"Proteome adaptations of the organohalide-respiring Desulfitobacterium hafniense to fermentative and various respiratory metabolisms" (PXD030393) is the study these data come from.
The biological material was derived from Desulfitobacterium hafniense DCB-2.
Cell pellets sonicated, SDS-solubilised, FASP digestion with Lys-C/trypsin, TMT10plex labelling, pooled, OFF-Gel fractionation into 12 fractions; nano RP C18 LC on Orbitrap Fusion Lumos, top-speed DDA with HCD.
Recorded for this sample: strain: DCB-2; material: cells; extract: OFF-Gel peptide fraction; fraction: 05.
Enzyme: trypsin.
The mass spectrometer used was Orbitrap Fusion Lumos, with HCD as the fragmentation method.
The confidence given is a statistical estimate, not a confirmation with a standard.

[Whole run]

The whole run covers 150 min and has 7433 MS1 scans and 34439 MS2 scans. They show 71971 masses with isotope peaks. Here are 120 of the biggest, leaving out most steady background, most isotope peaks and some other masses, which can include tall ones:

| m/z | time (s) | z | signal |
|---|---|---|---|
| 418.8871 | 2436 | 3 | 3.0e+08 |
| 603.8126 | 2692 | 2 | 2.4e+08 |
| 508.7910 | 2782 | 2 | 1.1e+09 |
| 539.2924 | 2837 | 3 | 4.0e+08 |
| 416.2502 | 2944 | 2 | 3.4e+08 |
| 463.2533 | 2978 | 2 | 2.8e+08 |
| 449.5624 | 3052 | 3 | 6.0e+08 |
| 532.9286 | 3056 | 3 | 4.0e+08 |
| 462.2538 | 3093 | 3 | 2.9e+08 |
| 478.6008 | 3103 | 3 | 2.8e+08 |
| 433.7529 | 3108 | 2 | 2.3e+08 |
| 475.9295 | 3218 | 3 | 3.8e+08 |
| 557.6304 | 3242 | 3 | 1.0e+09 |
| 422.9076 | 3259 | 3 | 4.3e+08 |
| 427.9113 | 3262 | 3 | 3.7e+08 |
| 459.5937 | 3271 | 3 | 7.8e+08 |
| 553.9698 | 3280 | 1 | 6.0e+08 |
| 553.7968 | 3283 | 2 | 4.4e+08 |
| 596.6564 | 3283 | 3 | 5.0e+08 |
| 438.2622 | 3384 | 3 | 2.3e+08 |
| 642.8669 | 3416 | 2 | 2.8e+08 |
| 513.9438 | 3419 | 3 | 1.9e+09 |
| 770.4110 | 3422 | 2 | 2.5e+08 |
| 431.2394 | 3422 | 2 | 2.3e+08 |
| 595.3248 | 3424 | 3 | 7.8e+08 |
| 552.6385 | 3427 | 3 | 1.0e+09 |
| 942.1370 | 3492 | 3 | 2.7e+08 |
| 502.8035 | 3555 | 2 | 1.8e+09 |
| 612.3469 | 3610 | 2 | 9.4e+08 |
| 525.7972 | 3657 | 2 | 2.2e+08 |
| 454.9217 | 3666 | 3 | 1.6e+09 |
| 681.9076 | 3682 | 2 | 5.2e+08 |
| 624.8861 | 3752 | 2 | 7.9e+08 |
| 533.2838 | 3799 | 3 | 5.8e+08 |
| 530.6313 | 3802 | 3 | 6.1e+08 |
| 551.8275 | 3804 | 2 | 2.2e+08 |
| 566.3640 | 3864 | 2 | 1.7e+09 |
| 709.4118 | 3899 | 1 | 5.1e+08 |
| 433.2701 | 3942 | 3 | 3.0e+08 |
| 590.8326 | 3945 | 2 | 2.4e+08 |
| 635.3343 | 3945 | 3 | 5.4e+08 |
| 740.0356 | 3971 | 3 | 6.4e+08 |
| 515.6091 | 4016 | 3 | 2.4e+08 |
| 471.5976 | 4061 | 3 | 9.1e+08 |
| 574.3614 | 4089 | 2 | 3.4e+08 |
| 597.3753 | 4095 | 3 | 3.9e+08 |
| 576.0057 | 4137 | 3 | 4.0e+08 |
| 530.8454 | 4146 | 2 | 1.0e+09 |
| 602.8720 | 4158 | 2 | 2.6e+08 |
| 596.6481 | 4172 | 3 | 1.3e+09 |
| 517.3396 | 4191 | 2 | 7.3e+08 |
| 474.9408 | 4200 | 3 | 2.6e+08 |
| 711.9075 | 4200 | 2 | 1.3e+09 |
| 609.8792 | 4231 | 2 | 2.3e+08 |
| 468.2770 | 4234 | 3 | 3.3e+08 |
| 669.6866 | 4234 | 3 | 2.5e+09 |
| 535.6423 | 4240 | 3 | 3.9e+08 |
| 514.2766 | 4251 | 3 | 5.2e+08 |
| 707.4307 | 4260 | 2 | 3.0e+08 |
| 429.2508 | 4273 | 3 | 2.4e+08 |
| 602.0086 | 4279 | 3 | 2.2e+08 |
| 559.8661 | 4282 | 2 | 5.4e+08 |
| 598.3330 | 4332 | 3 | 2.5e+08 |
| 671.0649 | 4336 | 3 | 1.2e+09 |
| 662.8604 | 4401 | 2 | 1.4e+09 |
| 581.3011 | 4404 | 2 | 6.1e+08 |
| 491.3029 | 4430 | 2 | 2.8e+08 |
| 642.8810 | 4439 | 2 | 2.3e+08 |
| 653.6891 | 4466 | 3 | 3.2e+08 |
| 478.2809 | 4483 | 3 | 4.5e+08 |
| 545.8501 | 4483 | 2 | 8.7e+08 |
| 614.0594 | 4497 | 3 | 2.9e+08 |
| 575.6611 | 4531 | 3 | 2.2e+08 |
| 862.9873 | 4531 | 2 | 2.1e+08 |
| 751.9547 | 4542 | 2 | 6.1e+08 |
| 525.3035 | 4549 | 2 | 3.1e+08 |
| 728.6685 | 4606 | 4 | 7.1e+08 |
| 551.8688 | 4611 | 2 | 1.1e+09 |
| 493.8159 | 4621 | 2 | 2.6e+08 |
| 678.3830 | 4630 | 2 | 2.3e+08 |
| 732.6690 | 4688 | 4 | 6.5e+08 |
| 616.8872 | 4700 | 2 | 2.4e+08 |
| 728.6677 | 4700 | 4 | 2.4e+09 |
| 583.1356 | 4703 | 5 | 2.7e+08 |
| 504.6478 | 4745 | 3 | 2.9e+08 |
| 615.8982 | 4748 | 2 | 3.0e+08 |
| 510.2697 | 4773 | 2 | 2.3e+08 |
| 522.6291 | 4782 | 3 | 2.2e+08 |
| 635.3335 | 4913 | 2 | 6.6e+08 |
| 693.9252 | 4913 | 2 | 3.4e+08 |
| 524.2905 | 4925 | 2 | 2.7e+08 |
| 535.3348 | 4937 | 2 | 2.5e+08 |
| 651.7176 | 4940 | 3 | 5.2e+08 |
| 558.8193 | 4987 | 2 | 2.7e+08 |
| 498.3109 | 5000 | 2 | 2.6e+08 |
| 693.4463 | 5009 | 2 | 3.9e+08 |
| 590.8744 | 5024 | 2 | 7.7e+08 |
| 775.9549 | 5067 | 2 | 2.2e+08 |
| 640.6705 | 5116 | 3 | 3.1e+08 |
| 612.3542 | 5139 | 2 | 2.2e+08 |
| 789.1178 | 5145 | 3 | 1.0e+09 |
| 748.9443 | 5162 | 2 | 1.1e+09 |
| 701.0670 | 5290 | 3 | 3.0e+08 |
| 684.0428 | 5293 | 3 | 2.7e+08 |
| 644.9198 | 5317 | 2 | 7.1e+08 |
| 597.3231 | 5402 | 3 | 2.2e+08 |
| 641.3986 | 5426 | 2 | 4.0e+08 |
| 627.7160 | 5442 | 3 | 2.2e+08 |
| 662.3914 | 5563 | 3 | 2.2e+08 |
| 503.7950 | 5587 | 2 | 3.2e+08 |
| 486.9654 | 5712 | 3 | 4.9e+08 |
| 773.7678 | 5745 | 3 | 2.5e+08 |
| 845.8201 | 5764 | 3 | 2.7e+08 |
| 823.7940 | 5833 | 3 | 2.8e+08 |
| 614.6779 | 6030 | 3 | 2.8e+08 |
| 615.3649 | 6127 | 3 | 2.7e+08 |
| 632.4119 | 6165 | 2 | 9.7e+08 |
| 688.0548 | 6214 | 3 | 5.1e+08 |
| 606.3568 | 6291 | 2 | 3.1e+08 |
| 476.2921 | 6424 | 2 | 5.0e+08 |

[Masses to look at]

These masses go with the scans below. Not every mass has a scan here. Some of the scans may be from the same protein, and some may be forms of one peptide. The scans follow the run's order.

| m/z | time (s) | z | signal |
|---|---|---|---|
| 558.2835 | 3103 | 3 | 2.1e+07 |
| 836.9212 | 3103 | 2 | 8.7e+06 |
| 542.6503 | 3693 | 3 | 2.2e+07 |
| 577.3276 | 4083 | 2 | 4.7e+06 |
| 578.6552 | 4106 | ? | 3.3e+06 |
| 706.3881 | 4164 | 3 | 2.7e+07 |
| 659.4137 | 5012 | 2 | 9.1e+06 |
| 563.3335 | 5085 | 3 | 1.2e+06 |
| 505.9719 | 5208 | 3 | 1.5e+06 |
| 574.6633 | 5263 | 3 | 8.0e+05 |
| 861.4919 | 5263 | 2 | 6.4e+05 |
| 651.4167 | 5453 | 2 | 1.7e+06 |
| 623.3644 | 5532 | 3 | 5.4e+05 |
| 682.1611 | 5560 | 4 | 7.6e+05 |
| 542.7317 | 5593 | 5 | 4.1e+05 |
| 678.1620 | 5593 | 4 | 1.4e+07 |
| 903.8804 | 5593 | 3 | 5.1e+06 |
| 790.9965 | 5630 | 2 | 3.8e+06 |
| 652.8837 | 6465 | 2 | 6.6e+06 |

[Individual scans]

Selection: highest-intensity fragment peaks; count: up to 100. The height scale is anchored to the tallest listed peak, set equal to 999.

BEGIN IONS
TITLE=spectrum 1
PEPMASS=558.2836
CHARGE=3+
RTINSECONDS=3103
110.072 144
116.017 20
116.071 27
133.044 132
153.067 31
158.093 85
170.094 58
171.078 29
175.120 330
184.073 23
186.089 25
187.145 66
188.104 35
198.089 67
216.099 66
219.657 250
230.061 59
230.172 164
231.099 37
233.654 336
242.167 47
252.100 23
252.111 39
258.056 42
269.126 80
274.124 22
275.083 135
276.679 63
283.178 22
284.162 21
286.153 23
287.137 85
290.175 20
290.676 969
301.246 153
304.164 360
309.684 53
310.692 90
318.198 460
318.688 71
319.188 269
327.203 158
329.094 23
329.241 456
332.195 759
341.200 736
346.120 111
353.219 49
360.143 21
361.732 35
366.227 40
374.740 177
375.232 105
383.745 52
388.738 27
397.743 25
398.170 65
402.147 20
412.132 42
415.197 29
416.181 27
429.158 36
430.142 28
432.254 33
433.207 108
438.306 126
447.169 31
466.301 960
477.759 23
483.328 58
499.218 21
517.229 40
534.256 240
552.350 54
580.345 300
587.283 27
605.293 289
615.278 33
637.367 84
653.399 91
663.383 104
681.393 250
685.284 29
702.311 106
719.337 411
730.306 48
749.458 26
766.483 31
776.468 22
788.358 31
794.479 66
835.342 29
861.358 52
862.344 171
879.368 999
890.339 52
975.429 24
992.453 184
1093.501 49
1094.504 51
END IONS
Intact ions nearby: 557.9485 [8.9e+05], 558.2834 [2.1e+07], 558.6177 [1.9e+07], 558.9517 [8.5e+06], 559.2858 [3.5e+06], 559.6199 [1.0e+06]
Peak annotations: 175.120: y1 +R, 304.164: y2 +E, 433.207: y3 +E, 534.256: y4 +T, 605.293: y5 +A, 719.337: y6 +N, 879.368: y7 +C[Carbamidomethyl], 992.453: y8 +I, 1093.501: y9 +T, 329.241: b1 +[TMT6plex]-V, 466.301: b2 +H, 233.654: b2(2+), 580.345: b3 +N, 290.676: b3(2+), 681.393: b4 +T, 341.200: b4(2+), 794.479: b5 +I, 397.743: b5(2+), 477.759: b6(2+) +C[Carbamidomethyl], 158.093: y1-NH3, 286.153: y2-H2O, 287.137: y2-NH3, 415.197: y3-H2O, 416.181: y3-NH3, 517.229: y4-NH3, 587.283: y5-H2O, 702.311: y6-NH3, 861.358: y7-H2O, 862.344: y7-NH3, 975.429: y8-NH3, 663.383: b4-H2O, 332.195: b4-H2O(2+), 776.468: b5-H2O, 388.738: b5-H2O(2+), 301.246: a1, 438.306: a2, 552.350: a3, 653.399: a4, 766.483: a5, 186.089: internal-NA, 188.104: internal-NT-CO, 198.089: internal-NT-H2O, 216.099: internal-NT, 231.099: internal-TE, 252.111: internal-HN, 274.124: internal-IC[Carbamidomethyl], 275.083: internal-C[Carbamidomethyl]N, 346.120: internal-C[Carbamidomethyl]NA, 360.143: internal-TEE, 447.169: internal-C[Carbamidomethyl]NAT, 110.072: Imm-H, 133.044: Imm-C(cam), 230.172: cleaved tag, 1094.504: y9 iso1
Peptide call: [TMT6plex]-VHNTIC[Carbamidomethyl]NATEER (confidence 0.99)
Source protein: 4-hydroxy-3-methylbut-2-enyl diphosphate reductase (ispH, B8G2Q3)

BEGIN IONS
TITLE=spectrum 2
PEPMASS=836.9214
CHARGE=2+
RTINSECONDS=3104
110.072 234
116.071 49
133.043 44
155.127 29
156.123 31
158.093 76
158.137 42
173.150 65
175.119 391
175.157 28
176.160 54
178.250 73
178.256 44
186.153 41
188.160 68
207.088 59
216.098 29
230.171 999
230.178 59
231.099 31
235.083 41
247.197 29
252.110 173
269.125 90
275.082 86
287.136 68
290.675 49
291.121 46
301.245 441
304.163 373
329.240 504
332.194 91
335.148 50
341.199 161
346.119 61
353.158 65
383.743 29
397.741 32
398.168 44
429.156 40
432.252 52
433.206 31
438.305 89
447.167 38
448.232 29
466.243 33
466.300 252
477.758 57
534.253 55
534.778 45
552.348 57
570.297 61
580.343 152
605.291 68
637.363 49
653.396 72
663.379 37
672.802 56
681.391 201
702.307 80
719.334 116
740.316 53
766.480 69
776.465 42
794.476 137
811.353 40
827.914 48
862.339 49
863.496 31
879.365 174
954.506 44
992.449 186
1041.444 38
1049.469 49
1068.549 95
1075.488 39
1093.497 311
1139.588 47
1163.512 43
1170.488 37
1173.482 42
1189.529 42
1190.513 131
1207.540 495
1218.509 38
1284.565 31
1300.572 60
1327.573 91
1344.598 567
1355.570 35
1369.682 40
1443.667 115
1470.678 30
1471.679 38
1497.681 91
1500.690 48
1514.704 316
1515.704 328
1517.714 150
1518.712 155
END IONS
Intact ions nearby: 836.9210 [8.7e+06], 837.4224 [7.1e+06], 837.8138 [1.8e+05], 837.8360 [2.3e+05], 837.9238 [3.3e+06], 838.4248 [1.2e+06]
The same neutral mass as scan 1, at another charge and at about the same time. Recurring here: that scan's y2, y3, y4, y5, y6, y7, y8 and y9.
Peak annotations: 175.119: y1 +R, 304.163: y2 +E, 433.206: y3 +E, 534.253: y4 +T, 605.291: y5 +A, 719.334: y6 +N, 879.365: y7 +C[Carbamidomethyl], 992.449: y8 +I, 1093.497: y9 +T, 1207.540: y10 +N, 1344.598: y11 +H, 672.802: y11(2+), 329.240: b1 +[TMT6plex]-V, 466.300: b2 +H, 580.343: b3 +N, 681.391: b4 +T, 794.476: b5 +I, 954.506: b6 +C[Carbamidomethyl], 477.758: b6(2+), 1068.549: b7 +N, 534.778: b7(2+), 1139.588: b8 +A, 570.297: b8(2+), 1369.682: b10 +TE, 158.093: y1-NH3, 287.136: y2-NH3, 702.307: y6-NH3, 862.339: y7-NH3, 1075.488: y9-H2O, 1189.529: y10-H2O, 1190.513: y10-NH3, 1327.573: y11-NH3, 663.379: b4-H2O, 776.465: b5-H2O, 301.245: a1, 438.305: a2, 552.348: a3, 653.396: a4, 766.480: a5, 827.914: precursor-H2O(2+), 216.098: internal-NT, 231.099: internal-TE, 252.110: internal-HN, 275.082: internal-C[Carbamidomethyl]N, 335.148: internal-HNT-H2O, 346.119: internal-C[Carbamidomethyl]NA, 353.158: internal-HNT, 447.167: internal-C[Carbamidomethyl]NAT, 466.243: internal-HNTI, 110.072: Imm-H, 133.043: Imm-C(cam), 230.171: cleaved tag
Peptide call: [TMT6plex]-VHNTIC[Carbamidomethyl]NATEER (confidence 0.99)
Source protein: 4-hydroxy-3-methylbut-2-enyl diphosphate reductase (ispH, B8G2Q3)

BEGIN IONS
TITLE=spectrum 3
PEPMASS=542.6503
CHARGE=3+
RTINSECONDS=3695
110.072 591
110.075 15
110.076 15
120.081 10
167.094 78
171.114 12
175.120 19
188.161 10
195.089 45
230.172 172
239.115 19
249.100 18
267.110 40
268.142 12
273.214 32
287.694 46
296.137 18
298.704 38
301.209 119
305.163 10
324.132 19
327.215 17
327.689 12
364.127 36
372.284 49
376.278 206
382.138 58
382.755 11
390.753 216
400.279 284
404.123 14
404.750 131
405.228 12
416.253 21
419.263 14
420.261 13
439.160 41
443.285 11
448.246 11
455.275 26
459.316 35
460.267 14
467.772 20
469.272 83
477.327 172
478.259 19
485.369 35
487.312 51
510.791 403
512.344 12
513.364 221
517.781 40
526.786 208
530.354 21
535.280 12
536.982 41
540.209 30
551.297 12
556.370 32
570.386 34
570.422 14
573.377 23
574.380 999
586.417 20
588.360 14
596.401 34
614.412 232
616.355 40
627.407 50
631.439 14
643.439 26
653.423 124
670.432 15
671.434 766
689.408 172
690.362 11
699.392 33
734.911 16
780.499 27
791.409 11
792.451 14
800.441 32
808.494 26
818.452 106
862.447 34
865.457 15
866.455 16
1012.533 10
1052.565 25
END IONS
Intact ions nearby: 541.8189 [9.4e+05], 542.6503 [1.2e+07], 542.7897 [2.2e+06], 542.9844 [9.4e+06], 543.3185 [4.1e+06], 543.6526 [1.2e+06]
Peak annotations: 376.278: y1 +K[TMT6plex], 477.327: y2 +T, 574.380: y3 +P, 287.694: y3(2+), 689.408: y4 +D, 818.452: y5 +E, 478.259: y6(2+) +H, 1012.533: y7 +G, 301.209: b1 +[TMT6plex]-A, 400.279: b2 +V, 513.364: b3 +I, 614.412: b4 +T, 671.434: b5 +G, 808.494: b6 +H, 404.750: b6(2+), 469.272: b7(2+) +E, 1052.565: b8 +D, 526.786: b8(2+), 459.316: y2-H2O, 556.370: y3-H2O, 800.441: y5-H2O, 596.401: b4-H2O, 653.423: b5-H2O, 460.267: b7-H2O(2+), 517.781: b8-H2O(2+), 273.214: a1, 372.284: a2, 485.369: a3, 586.417: a4, 643.439: a5, 780.499: a6, 167.094: internal-GH-CO, 195.089: internal-GH, 239.115: internal-HE-CO, 249.100: internal-HE-H2O, 267.110: internal-HE, 296.137: internal-TGH, 324.132: internal-GHE, 364.127: internal-HED-H2O, 382.138: internal-HED, 439.160: internal-GHED, 110.072: Imm-H, 230.172: cleaved tag
Peptide call: [TMT6plex]-AVITGHEDPTK[TMT6plex] (confidence 0.99)
Source protein: uroporphyrinogen-III C-methyltransferase (Dhaf_3353, B8G2M1)

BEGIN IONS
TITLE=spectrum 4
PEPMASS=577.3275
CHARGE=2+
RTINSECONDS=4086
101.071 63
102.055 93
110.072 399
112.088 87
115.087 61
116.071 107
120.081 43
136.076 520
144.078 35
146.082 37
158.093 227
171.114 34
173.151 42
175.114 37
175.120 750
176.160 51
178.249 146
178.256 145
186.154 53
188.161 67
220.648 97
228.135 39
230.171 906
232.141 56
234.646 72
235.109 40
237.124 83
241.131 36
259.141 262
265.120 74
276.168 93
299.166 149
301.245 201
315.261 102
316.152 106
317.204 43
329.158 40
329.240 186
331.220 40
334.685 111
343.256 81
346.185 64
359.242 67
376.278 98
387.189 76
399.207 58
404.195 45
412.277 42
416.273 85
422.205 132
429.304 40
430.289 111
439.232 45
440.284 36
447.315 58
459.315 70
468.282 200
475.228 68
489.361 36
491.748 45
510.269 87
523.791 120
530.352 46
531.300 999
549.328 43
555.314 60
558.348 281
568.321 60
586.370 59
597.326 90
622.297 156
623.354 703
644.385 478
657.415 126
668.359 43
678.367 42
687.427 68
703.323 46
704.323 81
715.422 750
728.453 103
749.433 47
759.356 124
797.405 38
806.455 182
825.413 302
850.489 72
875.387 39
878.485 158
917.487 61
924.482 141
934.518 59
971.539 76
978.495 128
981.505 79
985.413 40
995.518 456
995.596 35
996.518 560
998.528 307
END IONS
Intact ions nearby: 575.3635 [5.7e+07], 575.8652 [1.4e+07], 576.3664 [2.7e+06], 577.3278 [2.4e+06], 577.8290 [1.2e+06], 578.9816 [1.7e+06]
Peak annotations: 175.120: y1 +R, 276.168: y2 +T, 439.232: y3 +Y, 510.269: y4 +A, 623.354: y5 +I, 825.413: y7 +SD, 329.240: b1 +[TMT6plex]-V, 416.273: b2 +S, 531.300: b3 +D, 644.385: b4 +I, 715.422: b5 +A, 878.485: b6 +Y, 158.093: y1-NH3, 259.141: y2-NH3, 422.205: y3-NH3, 301.245: a1, 687.427: a5, 850.489: a6, 568.321: precursor-H2O(2+), 235.109: internal-AY, 237.124: internal-YT-CO, 265.120: internal-YT, 316.152: internal-SDI, 387.189: internal-SDIA, 112.088: Imm-R-NH3, 136.076: Imm-Y, 230.171: cleaved tag
Peptide call: [TMT6plex]-VSDIAYTR (confidence 0.99)
Source protein: 4-hydroxy-3-methylbut-2-enyl diphosphate reductase (ispH, B8G2Q3)

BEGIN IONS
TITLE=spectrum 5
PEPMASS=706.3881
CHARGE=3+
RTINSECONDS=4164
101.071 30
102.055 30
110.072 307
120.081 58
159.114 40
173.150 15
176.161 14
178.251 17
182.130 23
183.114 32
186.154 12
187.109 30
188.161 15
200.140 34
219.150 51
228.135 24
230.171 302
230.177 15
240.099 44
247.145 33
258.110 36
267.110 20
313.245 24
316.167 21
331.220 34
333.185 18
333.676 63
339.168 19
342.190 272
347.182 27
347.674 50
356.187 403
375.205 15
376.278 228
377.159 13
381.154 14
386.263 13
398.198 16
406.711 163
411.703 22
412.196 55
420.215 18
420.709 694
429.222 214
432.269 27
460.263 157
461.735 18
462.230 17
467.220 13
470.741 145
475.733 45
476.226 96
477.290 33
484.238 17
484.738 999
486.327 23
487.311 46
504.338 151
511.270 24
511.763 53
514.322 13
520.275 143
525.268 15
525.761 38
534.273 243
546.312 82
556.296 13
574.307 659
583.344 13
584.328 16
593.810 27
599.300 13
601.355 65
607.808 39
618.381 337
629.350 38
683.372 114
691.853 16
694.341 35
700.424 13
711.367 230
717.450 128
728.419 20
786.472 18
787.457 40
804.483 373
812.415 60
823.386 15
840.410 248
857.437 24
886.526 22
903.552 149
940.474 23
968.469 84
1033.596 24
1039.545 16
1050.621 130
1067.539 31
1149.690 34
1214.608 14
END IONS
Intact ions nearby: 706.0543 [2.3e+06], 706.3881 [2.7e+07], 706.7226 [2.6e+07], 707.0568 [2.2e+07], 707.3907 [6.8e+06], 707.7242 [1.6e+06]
Peak annotations: 376.278: y1 +K[TMT6plex], 504.338: y2 +Q, 618.381: y3 +N, 717.450: y4 +V, 804.483: y5 +S, 903.552: y6 +V, 1050.621: y7 +F, 1149.690: y8 +V, 331.220: b1 +[TMT6plex]-T, 460.263: b2 +E, 574.307: b3 +N, 711.367: b4 +H, 356.187: b4(2+), 840.410: b5 +E, 420.709: b5(2+), 968.469: b6 +Q, 484.738: b6(2+), 1067.539: b7 +V, 534.273: b7(2+), 1214.608: b8 +F, 607.808: b8(2+), 486.327: y2-H2O, 487.311: y2-NH3, 601.355: y3-NH3, 700.424: y4-NH3, 786.472: y5-H2O, 787.457: y5-NH3, 886.526: y6-NH3, 1033.596: y7-NH3, 556.296: b3-H2O, 694.341: b4-NH3, 347.182: b4-H2O(2+), 347.674: b4-NH3(2+), 823.386: b5-NH3, 411.703: b5-H2O(2+), 412.196: b5-NH3(2+), 475.733: b6-H2O(2+), 476.226: b6-NH3(2+), 525.268: b7-H2O(2+), 525.761: b7-NH3(2+), 599.300: b8-NH3(2+), 691.853: b10-H2O(2+), 432.269: a2, 546.312: a3, 683.372: a4, 812.415: a5, 940.474: a6, 1039.545: a7, 159.114: internal-VS-CO, 187.109: internal-VS, 200.140: internal-QV-CO, 219.150: internal-VF-CO, 228.135: internal-QV, 240.099: internal-EQ-H2O, 247.145: internal-VF, 258.110: internal-EQ, 267.110: internal-HE, 375.205: internal-QVF, 381.154: internal-ENH, 101.071: Imm-Q, 102.055: Imm-E, 110.072: Imm-H, 120.081: Imm-F, 230.171: cleaved tag
Peptide call: [TMT6plex]-TENHEQVFVSVNQK[TMT6plex] (confidence 0.99)
Source protein: Uncharacterized protein (Dhaf_1010, B8FYI3)

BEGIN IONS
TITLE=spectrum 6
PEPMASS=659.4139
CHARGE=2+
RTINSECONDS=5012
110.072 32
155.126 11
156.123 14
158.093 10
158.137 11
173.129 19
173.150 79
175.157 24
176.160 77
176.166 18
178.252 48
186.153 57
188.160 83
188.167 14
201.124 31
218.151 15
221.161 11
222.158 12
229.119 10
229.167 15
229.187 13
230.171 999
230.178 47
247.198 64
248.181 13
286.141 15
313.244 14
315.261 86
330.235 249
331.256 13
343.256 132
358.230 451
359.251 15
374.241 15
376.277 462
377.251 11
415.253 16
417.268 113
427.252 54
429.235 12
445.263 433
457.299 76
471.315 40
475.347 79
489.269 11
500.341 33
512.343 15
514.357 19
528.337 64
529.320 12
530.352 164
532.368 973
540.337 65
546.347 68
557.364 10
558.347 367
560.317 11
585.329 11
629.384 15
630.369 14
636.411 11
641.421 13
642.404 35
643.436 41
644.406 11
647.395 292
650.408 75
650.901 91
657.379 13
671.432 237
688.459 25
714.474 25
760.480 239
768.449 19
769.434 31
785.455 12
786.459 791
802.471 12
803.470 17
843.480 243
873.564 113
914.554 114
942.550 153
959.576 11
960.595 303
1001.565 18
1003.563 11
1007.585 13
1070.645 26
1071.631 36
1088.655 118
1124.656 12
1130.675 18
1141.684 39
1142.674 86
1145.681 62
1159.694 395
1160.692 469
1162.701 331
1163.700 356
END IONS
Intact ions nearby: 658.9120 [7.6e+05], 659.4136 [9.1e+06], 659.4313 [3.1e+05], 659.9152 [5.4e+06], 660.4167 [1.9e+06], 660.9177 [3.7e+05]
Peak annotations: 376.277: y1 +K[TMT6plex], 475.347: y2 +V, 532.368: y3 +G, 647.395: y4 +D, 760.480: y5 +L, 873.564: y6 +L, 960.595: y7 +S, 358.230: b1 +[TMT6plex]-Q, 445.263: b2 +S, 558.347: b3 +L, 671.432: b4 +L, 786.459: b5 +D, 843.480: b6 +G, 942.550: b7 +V, 359.251: y1-NH3, 514.357: y3-H2O, 629.384: y4-H2O, 630.369: y4-NH3, 427.252: b2-H2O, 540.337: b3-H2O, 768.449: b5-H2O, 769.434: b5-NH3, 330.235: a1, 417.268: a2, 530.352: a3, 643.436: a4, 914.554: a7, 650.408: precursor-H2O(2+), 650.901: precursor-NH3(2+), 173.129: internal-SL-CO, 201.124: internal-SL, 229.119: internal-LD, 286.141: internal-LDG, 429.235: internal-SLLD, 230.171: cleaved tag
Peptide call: [TMT6plex]-QSLLDGVK[TMT6plex] (confidence 0.99)
Source protein: uroporphyrinogen-III C-methyltransferase (Dhaf_3353, B8G2M1)

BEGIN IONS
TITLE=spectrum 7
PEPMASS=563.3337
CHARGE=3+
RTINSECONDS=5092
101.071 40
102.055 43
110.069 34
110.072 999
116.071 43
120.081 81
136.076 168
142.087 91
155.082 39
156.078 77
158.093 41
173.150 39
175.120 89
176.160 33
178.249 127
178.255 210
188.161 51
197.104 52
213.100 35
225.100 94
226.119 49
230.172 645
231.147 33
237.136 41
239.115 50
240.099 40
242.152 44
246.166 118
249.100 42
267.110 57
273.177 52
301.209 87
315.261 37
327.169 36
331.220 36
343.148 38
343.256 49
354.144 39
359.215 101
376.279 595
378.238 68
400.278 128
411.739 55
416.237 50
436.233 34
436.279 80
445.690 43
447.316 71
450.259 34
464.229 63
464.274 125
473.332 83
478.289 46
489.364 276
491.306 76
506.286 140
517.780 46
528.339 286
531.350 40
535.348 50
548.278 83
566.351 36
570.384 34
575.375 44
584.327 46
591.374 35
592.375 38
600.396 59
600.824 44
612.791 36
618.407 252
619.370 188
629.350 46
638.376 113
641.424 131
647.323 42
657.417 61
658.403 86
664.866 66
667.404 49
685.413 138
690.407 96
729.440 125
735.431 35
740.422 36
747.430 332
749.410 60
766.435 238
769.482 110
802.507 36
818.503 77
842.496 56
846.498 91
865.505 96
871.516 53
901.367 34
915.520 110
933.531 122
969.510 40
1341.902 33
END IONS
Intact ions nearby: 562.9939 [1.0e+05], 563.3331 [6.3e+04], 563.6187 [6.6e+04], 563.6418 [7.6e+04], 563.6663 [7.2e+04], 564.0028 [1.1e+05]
Peak annotations: 376.279: y1 +K[TMT6plex], 489.364: y2 +L, 618.407: y3 +E, 378.238: y4(2+) +H, 842.496: y5 +S, 359.215: b1 +[TMT6plex]-E, 506.286: b2 +F, 619.370: b3 +I, 690.407: b4 +A, 747.430: b5 +G, 846.498: b6 +V, 933.531: b7 +S, 600.396: y3-H2O, 915.520: b7-H2O, 331.220: a1, 478.289: a2, 591.374: a3, 818.503: a6, 242.152: internal-IAG, 354.144: internal-SHE, 102.055: Imm-E, 110.072: Imm-H, 120.081: Imm-F, 230.172: cleaved tag
Peptide call: [TMT6plex]-EFIAGVSHELK[TMT6plex] (confidence 0.99)
Source protein: histidine kinase (Dhaf_1753, B8FPY5)

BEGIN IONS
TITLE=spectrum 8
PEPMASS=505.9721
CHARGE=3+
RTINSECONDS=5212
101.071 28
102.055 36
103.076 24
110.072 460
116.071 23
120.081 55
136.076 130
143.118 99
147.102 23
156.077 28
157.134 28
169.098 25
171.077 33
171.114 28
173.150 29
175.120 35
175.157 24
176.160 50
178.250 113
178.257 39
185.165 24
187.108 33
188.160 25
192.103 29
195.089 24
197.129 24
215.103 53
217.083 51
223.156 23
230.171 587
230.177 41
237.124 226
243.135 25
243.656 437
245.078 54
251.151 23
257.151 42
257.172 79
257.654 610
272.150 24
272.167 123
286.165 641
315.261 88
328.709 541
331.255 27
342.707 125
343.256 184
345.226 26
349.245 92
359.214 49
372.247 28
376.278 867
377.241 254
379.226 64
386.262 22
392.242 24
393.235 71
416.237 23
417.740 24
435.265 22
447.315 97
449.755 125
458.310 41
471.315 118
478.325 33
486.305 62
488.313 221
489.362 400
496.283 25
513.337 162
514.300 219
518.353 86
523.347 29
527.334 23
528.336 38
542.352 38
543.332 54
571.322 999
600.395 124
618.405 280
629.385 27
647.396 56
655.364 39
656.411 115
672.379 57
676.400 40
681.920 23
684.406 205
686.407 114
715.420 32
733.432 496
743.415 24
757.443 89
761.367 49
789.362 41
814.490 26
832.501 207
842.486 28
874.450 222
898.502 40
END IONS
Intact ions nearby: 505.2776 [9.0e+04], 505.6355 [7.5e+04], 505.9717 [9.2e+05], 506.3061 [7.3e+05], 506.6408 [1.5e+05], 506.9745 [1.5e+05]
Peak annotations: 376.278: y1 +K[TMT6plex], 489.362: y2 +L, 618.405: y3 +E, 733.432: y4 +D, 832.501: y5 +V, 377.241: b1 +[TMT6plex]-F, 514.300: b2 +H, 257.654: b2(2+), 571.322: b3 +G, 286.165: b3(2+), 684.406: b4 +I, 342.707: b4(2+), 392.242: b5(2+) +V, 898.502: b6 +D, 449.755: b6(2+), 600.395: y3-H2O, 715.420: y4-H2O, 814.490: y5-H2O, 349.245: a1, 486.305: a2, 543.332: a3, 656.411: a4, 143.118: internal-GI-CO, 171.114: internal-GI, 187.108: internal-VD-CO, 195.089: internal-HG, 215.103: internal-VD, 217.083: internal-DE-CO, 243.135: internal-EL, 245.078: internal-DE, 102.055: Imm-E, 110.072: Imm-H, 120.081: Imm-F, 230.171: cleaved tag
Peptide call: [TMT6plex]-FHGIVDELK[TMT6plex] (confidence 0.99)
Source protein: 4-hydroxy-3-methylbut-2-enyl diphosphate reductase (ispH, B8G2Q3)

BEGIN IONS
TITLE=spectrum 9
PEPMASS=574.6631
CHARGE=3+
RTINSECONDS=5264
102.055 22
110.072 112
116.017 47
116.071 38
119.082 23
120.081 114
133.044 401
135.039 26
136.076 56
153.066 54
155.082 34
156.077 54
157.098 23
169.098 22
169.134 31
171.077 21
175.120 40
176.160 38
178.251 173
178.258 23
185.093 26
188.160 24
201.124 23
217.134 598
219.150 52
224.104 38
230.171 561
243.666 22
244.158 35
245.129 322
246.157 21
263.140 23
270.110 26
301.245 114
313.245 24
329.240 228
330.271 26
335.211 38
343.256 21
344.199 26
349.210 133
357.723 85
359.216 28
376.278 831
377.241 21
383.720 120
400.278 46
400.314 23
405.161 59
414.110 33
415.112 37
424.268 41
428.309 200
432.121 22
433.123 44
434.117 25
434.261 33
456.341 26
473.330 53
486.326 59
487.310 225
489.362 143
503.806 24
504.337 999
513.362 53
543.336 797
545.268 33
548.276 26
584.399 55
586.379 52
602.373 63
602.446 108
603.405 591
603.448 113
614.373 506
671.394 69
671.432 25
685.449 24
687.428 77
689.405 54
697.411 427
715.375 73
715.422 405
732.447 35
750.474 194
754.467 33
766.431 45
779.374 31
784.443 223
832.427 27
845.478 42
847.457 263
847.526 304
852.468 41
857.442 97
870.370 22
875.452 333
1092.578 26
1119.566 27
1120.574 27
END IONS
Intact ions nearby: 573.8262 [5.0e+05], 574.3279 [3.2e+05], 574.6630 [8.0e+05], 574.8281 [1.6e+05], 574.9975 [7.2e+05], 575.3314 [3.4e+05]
Peak annotations: 376.278: y1 +K[TMT6plex], 504.337: y2 +Q, 603.405: y3 +V, 750.474: y4 +F, 847.526: y5 +P, 424.268: y5(2+), 329.240: b1 +[TMT6plex]-V, 428.309: b2 +V, 543.336: b3 +D, 614.373: b4 +A, 715.422: b5 +T, 875.452: b6 +C[Carbamidomethyl], 1119.566: b8 +PF, 486.326: y2-H2O, 487.310: y2-NH3, 244.158: y2-NH3(2+), 586.379: y3-NH3, 697.411: b5-H2O, 857.442: b6-H2O, 301.245: a1, 400.314: a2, 687.428: a5, 847.457: a6, 217.134: internal-PF-CO, 245.129: internal-PF, 344.199: internal-PFV, 405.161: internal-C[Carbamidomethyl]PF, 120.081: Imm-F, 133.044: Imm-C(cam), 230.171: cleaved tag, 1120.574: b8 iso1
Peptide call: [TMT6plex]-VVDATC[Carbamidomethyl]PFVQK[TMT6plex] (confidence 0.99)
Source protein: 4-hydroxy-3-methylbut-2-enyl diphosphate reductase (ispH, B8G2Q3)

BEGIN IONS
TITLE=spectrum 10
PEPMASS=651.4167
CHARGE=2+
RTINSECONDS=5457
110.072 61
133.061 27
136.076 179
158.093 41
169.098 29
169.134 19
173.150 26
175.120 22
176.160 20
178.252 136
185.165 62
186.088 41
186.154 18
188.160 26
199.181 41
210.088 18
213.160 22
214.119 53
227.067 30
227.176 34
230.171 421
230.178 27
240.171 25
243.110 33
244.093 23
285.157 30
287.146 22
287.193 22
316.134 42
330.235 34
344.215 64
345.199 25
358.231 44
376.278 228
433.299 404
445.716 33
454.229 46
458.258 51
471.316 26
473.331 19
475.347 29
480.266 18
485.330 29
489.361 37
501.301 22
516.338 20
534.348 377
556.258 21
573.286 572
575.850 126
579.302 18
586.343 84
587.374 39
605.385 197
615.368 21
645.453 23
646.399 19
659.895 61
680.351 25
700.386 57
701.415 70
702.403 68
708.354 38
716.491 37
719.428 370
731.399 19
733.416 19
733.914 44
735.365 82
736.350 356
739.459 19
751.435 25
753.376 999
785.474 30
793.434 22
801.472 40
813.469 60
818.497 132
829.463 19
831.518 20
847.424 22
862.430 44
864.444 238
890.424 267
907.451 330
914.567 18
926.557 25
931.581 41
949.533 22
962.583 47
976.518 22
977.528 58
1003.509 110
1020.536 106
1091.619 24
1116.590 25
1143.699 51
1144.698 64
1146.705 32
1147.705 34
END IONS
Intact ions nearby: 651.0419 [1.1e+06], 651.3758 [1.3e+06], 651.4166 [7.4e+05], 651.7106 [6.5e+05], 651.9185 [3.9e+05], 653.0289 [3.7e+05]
Peak annotations: 376.278: y1 +K[TMT6plex], 489.361: y2 +L, 716.491: y4 +NL, 831.518: y5 +D, 287.193: b1 +[TMT6plex]-G, 358.231: b2 +A, 471.316: b3 +I, 586.343: b4 +D, 700.386: b5 +N, 813.469: b6 +L, 926.557: b7 +L, 330.235: a2, 785.474: a6, 230.171: cleaved tag
Peptide call: [TMT6plex]-GAIDNLLK[TMT6plex] (confidence 0.90)
Source protein: P-type Ca(2+) transporter (Dhaf_2380, B8FTH5)

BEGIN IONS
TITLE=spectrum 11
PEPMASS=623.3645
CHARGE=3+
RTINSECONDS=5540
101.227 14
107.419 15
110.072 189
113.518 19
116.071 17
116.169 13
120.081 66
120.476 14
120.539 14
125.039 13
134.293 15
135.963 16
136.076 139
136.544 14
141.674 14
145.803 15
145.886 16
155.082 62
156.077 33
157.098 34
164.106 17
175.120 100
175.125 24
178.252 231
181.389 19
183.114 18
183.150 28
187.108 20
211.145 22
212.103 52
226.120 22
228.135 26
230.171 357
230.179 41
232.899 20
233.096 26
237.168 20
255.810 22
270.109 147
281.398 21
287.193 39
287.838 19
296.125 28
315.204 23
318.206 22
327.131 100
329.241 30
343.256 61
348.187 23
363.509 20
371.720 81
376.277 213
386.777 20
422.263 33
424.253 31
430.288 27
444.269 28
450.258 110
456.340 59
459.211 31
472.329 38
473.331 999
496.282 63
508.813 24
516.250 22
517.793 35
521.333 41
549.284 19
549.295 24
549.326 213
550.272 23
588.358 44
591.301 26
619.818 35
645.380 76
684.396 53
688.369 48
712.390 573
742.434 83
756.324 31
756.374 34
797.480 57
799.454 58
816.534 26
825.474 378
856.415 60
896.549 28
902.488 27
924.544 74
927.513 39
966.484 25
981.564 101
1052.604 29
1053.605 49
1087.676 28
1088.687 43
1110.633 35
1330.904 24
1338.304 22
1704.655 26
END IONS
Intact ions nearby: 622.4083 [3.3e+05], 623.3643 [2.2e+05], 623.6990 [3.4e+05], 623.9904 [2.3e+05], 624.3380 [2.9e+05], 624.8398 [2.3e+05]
Peak annotations: 376.277: y1 +K[TMT6plex], 473.331: y2 +P, 237.168: y2(2+), 287.193: b1 +[TMT6plex]-G, 450.258: b2 +Y, 549.326: b3 +V, 712.390: b4 +Y, 825.474: b5 +L, 924.544: b6 +V, 981.564: b7 +G, 1052.604: b8 +A, 422.263: a2, 521.333: a3, 684.396: a4, 797.480: a5, 896.549: a6, 155.082: internal-GP, 157.098: internal-VG, 212.103: internal-GPG, 226.120: internal-AGP, 228.135: internal-VGA, 136.076: Imm-Y, 230.171: cleaved tag, 1053.605: b8 iso1
Peptide call: [TMT6plex]-GYVYLVGAGPGEPK[TMT6plex] isolated at M+3 (confidence 0.99)
Source protein: a variant or close relative of uroporphyrinogen-III C-methyltransferase (Dhaf_3353, B8G2M1)

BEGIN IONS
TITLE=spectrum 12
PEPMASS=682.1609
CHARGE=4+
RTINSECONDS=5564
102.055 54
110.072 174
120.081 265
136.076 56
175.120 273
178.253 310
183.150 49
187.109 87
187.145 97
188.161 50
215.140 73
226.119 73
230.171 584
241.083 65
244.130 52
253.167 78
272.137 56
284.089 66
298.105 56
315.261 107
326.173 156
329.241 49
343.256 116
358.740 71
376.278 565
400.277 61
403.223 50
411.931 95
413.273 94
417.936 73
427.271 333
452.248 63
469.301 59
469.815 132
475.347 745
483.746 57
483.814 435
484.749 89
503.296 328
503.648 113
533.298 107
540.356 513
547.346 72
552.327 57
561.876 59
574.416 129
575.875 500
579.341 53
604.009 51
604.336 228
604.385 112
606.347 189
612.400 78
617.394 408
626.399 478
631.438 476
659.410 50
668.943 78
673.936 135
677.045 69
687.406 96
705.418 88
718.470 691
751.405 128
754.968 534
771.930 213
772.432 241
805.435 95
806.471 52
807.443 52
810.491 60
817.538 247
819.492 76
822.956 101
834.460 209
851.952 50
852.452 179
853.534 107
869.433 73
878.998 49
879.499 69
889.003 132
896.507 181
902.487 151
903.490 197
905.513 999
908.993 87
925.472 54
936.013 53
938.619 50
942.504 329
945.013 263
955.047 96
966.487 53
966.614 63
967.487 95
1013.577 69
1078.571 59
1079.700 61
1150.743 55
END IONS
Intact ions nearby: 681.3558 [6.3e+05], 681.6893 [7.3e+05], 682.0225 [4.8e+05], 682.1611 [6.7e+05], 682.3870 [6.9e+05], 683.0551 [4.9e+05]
Peak annotations: -
Peptide call: unidentified

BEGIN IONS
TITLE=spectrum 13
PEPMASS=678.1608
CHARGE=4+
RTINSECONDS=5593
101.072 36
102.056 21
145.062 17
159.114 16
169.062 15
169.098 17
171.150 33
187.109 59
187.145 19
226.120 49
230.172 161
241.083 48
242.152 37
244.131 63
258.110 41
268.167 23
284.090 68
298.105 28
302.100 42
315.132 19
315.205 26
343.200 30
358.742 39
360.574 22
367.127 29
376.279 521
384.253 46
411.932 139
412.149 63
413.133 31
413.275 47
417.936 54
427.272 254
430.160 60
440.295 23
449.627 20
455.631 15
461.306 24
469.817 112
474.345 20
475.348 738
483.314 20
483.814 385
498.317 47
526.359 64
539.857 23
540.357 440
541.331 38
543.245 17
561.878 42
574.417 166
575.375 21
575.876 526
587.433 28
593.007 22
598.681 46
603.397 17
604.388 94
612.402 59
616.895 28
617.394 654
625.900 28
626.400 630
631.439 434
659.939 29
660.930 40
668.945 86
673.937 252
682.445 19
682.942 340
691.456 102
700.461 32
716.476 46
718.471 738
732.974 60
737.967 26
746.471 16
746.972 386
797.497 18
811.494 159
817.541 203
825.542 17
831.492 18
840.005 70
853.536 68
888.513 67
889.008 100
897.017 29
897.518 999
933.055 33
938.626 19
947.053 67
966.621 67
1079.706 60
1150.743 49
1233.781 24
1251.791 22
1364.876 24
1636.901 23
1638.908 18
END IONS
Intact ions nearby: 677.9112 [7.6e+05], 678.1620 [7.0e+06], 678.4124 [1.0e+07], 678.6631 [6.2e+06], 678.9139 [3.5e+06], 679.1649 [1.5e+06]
Peak annotations: 376.279: y1 +K[TMT6plex], 475.348: y2 +V, 574.417: y3 +V, 631.439: y4 +G, 718.471: y5 +S, 817.541: y6 +V, 587.433: b1 +[TMT6plex]-K[TMT6plex], 716.476: b2 +E, 358.742: b2(2+), 853.536: b3 +H, 427.272: b3(2+), 966.621: b4 +L, 483.814: b4(2+), 1079.706: b5 +L, 540.357: b5(2+), 360.574: b5(3+), 1150.743: b6 +A, 575.876: b6(2+), 384.253: b6(3+), 1251.791: b7 +T, 626.400: b7(2+), 417.936: b7(3+), 1364.876: b8 +L, 682.942: b8(2+), 455.631: b8(3+), 746.972: b9(2+) +Q, 498.317: b9(3+), 811.494: b10(2+) +E, 541.331: b10(3+), 840.005: b11(2+) +G, 897.518: b12(2+) +D, 598.681: b12(3+), 947.053: b13(2+) +V, 700.461: y5-H2O, 1233.781: b7-H2O, 617.394: b7-H2O(2+), 673.937: b8-H2O(2+), 737.967: b9-H2O(2+), 831.492: b11-NH3(2+), 888.513: b12-H2O(2+), 889.008: b12-NH3(2+), 825.542: a3, 938.626: a4, 145.062: internal-SG, 159.114: internal-VS-CO, 169.098: internal-VS-H2O, 187.109: internal-VS, 226.120: internal-VSG-H2O, 242.152: internal-LQ, 244.131: internal-VSG, 258.110: internal-QE, 284.090: internal-EGD-H2O, 302.100: internal-EGD, 315.132: internal-QEG, 343.200: internal-TLQ, 430.160: internal-QEGD, 101.072: Imm-Q, 102.056: Imm-E, 230.172: cleaved tag
Peptide call: [TMT6plex]-K[TMT6plex]EHLLATLQEGDVVSGVVK[TMT6plex] (confidence 0.99)
Source protein: 4-hydroxy-3-methylbut-2-enyl diphosphate reductase (ispH, B8G2Q3)

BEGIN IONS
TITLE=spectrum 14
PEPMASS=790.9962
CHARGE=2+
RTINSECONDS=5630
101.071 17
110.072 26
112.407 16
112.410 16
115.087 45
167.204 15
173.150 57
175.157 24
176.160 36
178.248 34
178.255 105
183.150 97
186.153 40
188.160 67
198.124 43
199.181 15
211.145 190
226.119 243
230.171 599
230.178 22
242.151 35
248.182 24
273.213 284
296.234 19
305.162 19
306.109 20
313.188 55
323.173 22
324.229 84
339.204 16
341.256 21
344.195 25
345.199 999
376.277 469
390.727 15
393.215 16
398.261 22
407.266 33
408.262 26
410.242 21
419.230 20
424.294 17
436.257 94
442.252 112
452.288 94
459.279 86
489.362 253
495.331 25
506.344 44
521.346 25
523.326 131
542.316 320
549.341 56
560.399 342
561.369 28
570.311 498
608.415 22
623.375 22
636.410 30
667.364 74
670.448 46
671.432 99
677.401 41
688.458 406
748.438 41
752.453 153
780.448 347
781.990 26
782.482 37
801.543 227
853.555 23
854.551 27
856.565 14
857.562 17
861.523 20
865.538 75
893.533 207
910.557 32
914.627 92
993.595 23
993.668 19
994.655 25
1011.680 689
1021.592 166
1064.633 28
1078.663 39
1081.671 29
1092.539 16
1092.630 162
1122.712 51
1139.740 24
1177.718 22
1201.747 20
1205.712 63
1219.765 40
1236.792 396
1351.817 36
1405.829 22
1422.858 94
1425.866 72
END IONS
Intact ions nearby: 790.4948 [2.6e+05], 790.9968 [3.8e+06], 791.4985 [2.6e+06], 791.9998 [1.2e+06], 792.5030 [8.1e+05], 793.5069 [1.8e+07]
Peak annotations: 376.277: y1 +K[TMT6plex], 489.362: y2 +I, 560.399: y3 +A, 688.458: y4 +Q, 801.543: y5 +I, 914.627: y6 +L, 1011.680: y7 +P, 506.344: y7(2+), 1139.740: y8 +Q, 1236.792: y9 +P, 345.199: b1 +[TMT6plex]-D, 442.252: b2 +P, 570.311: b3 +Q, 667.364: b4 +P, 780.448: b5 +L, 893.533: b6 +I, 1021.592: b7 +Q, 1092.630: b8 +A, 1205.712: b9 +I, 670.448: y4-H2O, 671.432: y4-NH3, 994.655: y7-NH3, 1122.712: y8-NH3, 1219.765: y9-NH3, 542.316: a3, 752.453: a5, 865.538: a6, 993.595: a7, 1064.633: a8, 1177.718: a9, 781.990: precursor-H2O(2+), 782.482: precursor-NH3(2+), 183.150: internal-PL-CO, 198.124: internal-PQ-CO, 211.145: internal-PL, 226.119: internal-PQ, 242.151: internal-IQ, 313.188: internal-IQA, 323.173: internal-PQP, 324.229: internal-PLI, 339.204: internal-QPL, 436.257: internal-PQPL, 452.288: internal-QPLI, 523.326: internal-PLIQA, 549.341: internal-PQPLI, 636.410: internal-PLIQAI, 677.401: internal-PQPLIQ, 101.071: Imm-Q, 230.171: cleaved tag
Peptide call: [TMT6plex]-DPQPLIQAIK[TMT6plex] (confidence 0.99)
Source protein: uroporphyrinogen-III C-methyltransferase (Dhaf_3353, B8G2M1)

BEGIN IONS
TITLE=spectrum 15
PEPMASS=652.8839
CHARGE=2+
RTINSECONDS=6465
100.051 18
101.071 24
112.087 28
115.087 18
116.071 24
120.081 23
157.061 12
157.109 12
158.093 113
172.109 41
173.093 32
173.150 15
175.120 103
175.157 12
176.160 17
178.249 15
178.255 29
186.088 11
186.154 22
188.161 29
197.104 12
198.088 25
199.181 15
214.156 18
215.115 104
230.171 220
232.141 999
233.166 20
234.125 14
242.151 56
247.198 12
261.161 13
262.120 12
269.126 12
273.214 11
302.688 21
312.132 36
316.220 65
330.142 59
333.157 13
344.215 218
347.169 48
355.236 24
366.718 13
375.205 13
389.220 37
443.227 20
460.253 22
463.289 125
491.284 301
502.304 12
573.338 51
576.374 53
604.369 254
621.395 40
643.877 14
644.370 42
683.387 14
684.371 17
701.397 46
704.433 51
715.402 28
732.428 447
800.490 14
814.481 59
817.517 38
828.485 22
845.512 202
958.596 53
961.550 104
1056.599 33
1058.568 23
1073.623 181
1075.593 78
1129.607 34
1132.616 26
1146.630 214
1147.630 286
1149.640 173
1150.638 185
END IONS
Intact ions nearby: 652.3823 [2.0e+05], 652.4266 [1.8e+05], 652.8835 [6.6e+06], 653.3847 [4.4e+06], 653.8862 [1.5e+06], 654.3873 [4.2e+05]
Peak annotations: 175.120: y1 +R, 232.141: y2 +G, 347.169: y3 +D, 460.253: y4 +I, 573.338: y5 +L, 701.397: y6 +Q, 814.481: y7 +L, 961.550: y8 +F, 344.215: b1 +[TMT6plex]-N, 491.284: b2 +F, 604.369: b3 +L, 732.428: b4 +Q, 845.512: b5 +L, 958.596: b6 +I, 1073.623: b7 +D, 157.109: y1-H2O, 158.093: y1-NH3, 215.115: y2-NH3, 330.142: y3-NH3, 443.227: y4-NH3, 683.387: y6-H2O, 684.371: y6-NH3, 715.402: b4-NH3, 828.485: b5-NH3, 1056.599: b7-NH3, 316.220: a1, 463.289: a2, 576.374: a3, 704.433: a4, 817.517: a5, 643.877: precursor-H2O(2+), 644.370: precursor-NH3(2+), 214.156: internal-LQ-CO, 233.166: internal-FL-CO, 242.151: internal-LQ, 261.161: internal-FL, 355.236: internal-LQL, 389.220: internal-FLQ, 502.304: internal-FLQL, 101.071: Imm-Q, 112.087: Imm-R-NH3, 120.081: Imm-F, 230.171: cleaved tag
Peptide call: [TMT6plex]-NFLQLIDGR (confidence 0.99)
Source protein: uroporphyrinogen-III C-methyltransferase (Dhaf_3353, B8G2M1)

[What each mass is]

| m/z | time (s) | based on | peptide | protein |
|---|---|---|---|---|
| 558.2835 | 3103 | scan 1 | [TMT6plex]-VHNTIC[Carbamidomethyl]NATEER | ispH |
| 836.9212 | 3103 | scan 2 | [TMT6plex]-VHNTIC[Carbamidomethyl]NATEER | ispH |
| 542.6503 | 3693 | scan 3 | [TMT6plex]-AVITGHEDPTK[TMT6plex] | uroporphyrinogen-III C-methyltransferase (B8G2M1) |
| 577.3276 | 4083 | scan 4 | [TMT6plex]-VSDIAYTR | ispH |
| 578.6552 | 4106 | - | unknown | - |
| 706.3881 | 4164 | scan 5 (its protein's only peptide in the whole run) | [TMT6plex]-TENHEQVFVSVNQK[TMT6plex] | Uncharacterized protein (B8FYI3) (rests on one peptide) |
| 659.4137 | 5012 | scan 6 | [TMT6plex]-QSLLDGVK[TMT6plex] | uroporphyrinogen-III C-methyltransferase (B8G2M1) |
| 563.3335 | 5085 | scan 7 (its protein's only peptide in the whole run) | [TMT6plex]-EFIAGVSHELK[TMT6plex] | histidine kinase (B8FPY5) (rests on one peptide) |
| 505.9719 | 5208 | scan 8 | [TMT6plex]-FHGIVDELK[TMT6plex] | ispH |
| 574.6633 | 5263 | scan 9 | [TMT6plex]-VVDATC[Carbamidomethyl]PFVQK[TMT6plex] | ispH |
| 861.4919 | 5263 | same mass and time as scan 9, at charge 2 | [TMT6plex]-VVDATC[Carbamidomethyl]PFVQK[TMT6plex] | ispH |
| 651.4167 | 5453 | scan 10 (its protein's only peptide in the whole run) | [TMT6plex]-GAIDNLLK[TMT6plex] | P-type Ca(2+) transporter (B8FTH5) (rests on one peptide) |
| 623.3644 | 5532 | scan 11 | [TMT6plex]-GYVYLVGAGPGEPK[TMT6plex] isolated at M+3 | a variant or close relative of uroporphyrinogen-III C-methyltransferase (B8G2M1) |
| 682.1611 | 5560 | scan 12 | unknown | - |
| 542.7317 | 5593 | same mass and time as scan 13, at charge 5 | [TMT6plex]-K[TMT6plex]EHLLATLQEGDVVSGVVK[TMT6plex] | ispH |
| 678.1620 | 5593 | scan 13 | [TMT6plex]-K[TMT6plex]EHLLATLQEGDVVSGVVK[TMT6plex] | ispH |
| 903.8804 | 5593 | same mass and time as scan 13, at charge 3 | [TMT6plex]-K[TMT6plex]EHLLATLQEGDVVSGVVK[TMT6plex] | ispH |
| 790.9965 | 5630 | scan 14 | [TMT6plex]-DPQPLIQAIK[TMT6plex] | uroporphyrinogen-III C-methyltransferase (B8G2M1) |
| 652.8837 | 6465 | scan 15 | [TMT6plex]-NFLQLIDGR | uroporphyrinogen-III C-methyltransferase (B8G2M1) |

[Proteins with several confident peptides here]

- Scans 1, 2, 4, 8, 9 and 13: 5 peptides of 4-hydroxy-3-methylbut-2-enyl diphosphate reductase (ispH, B8G2Q3). These scans cover residues 89-99, 166-174, 182-193, 461-479 and 499-506 of its 661 residues.
- Scans 3, 6, 11, 14 and 15: 5 peptides of uroporphyrinogen-III C-methyltransferase (Dhaf_3353, B8G2M1) or of its close relatives.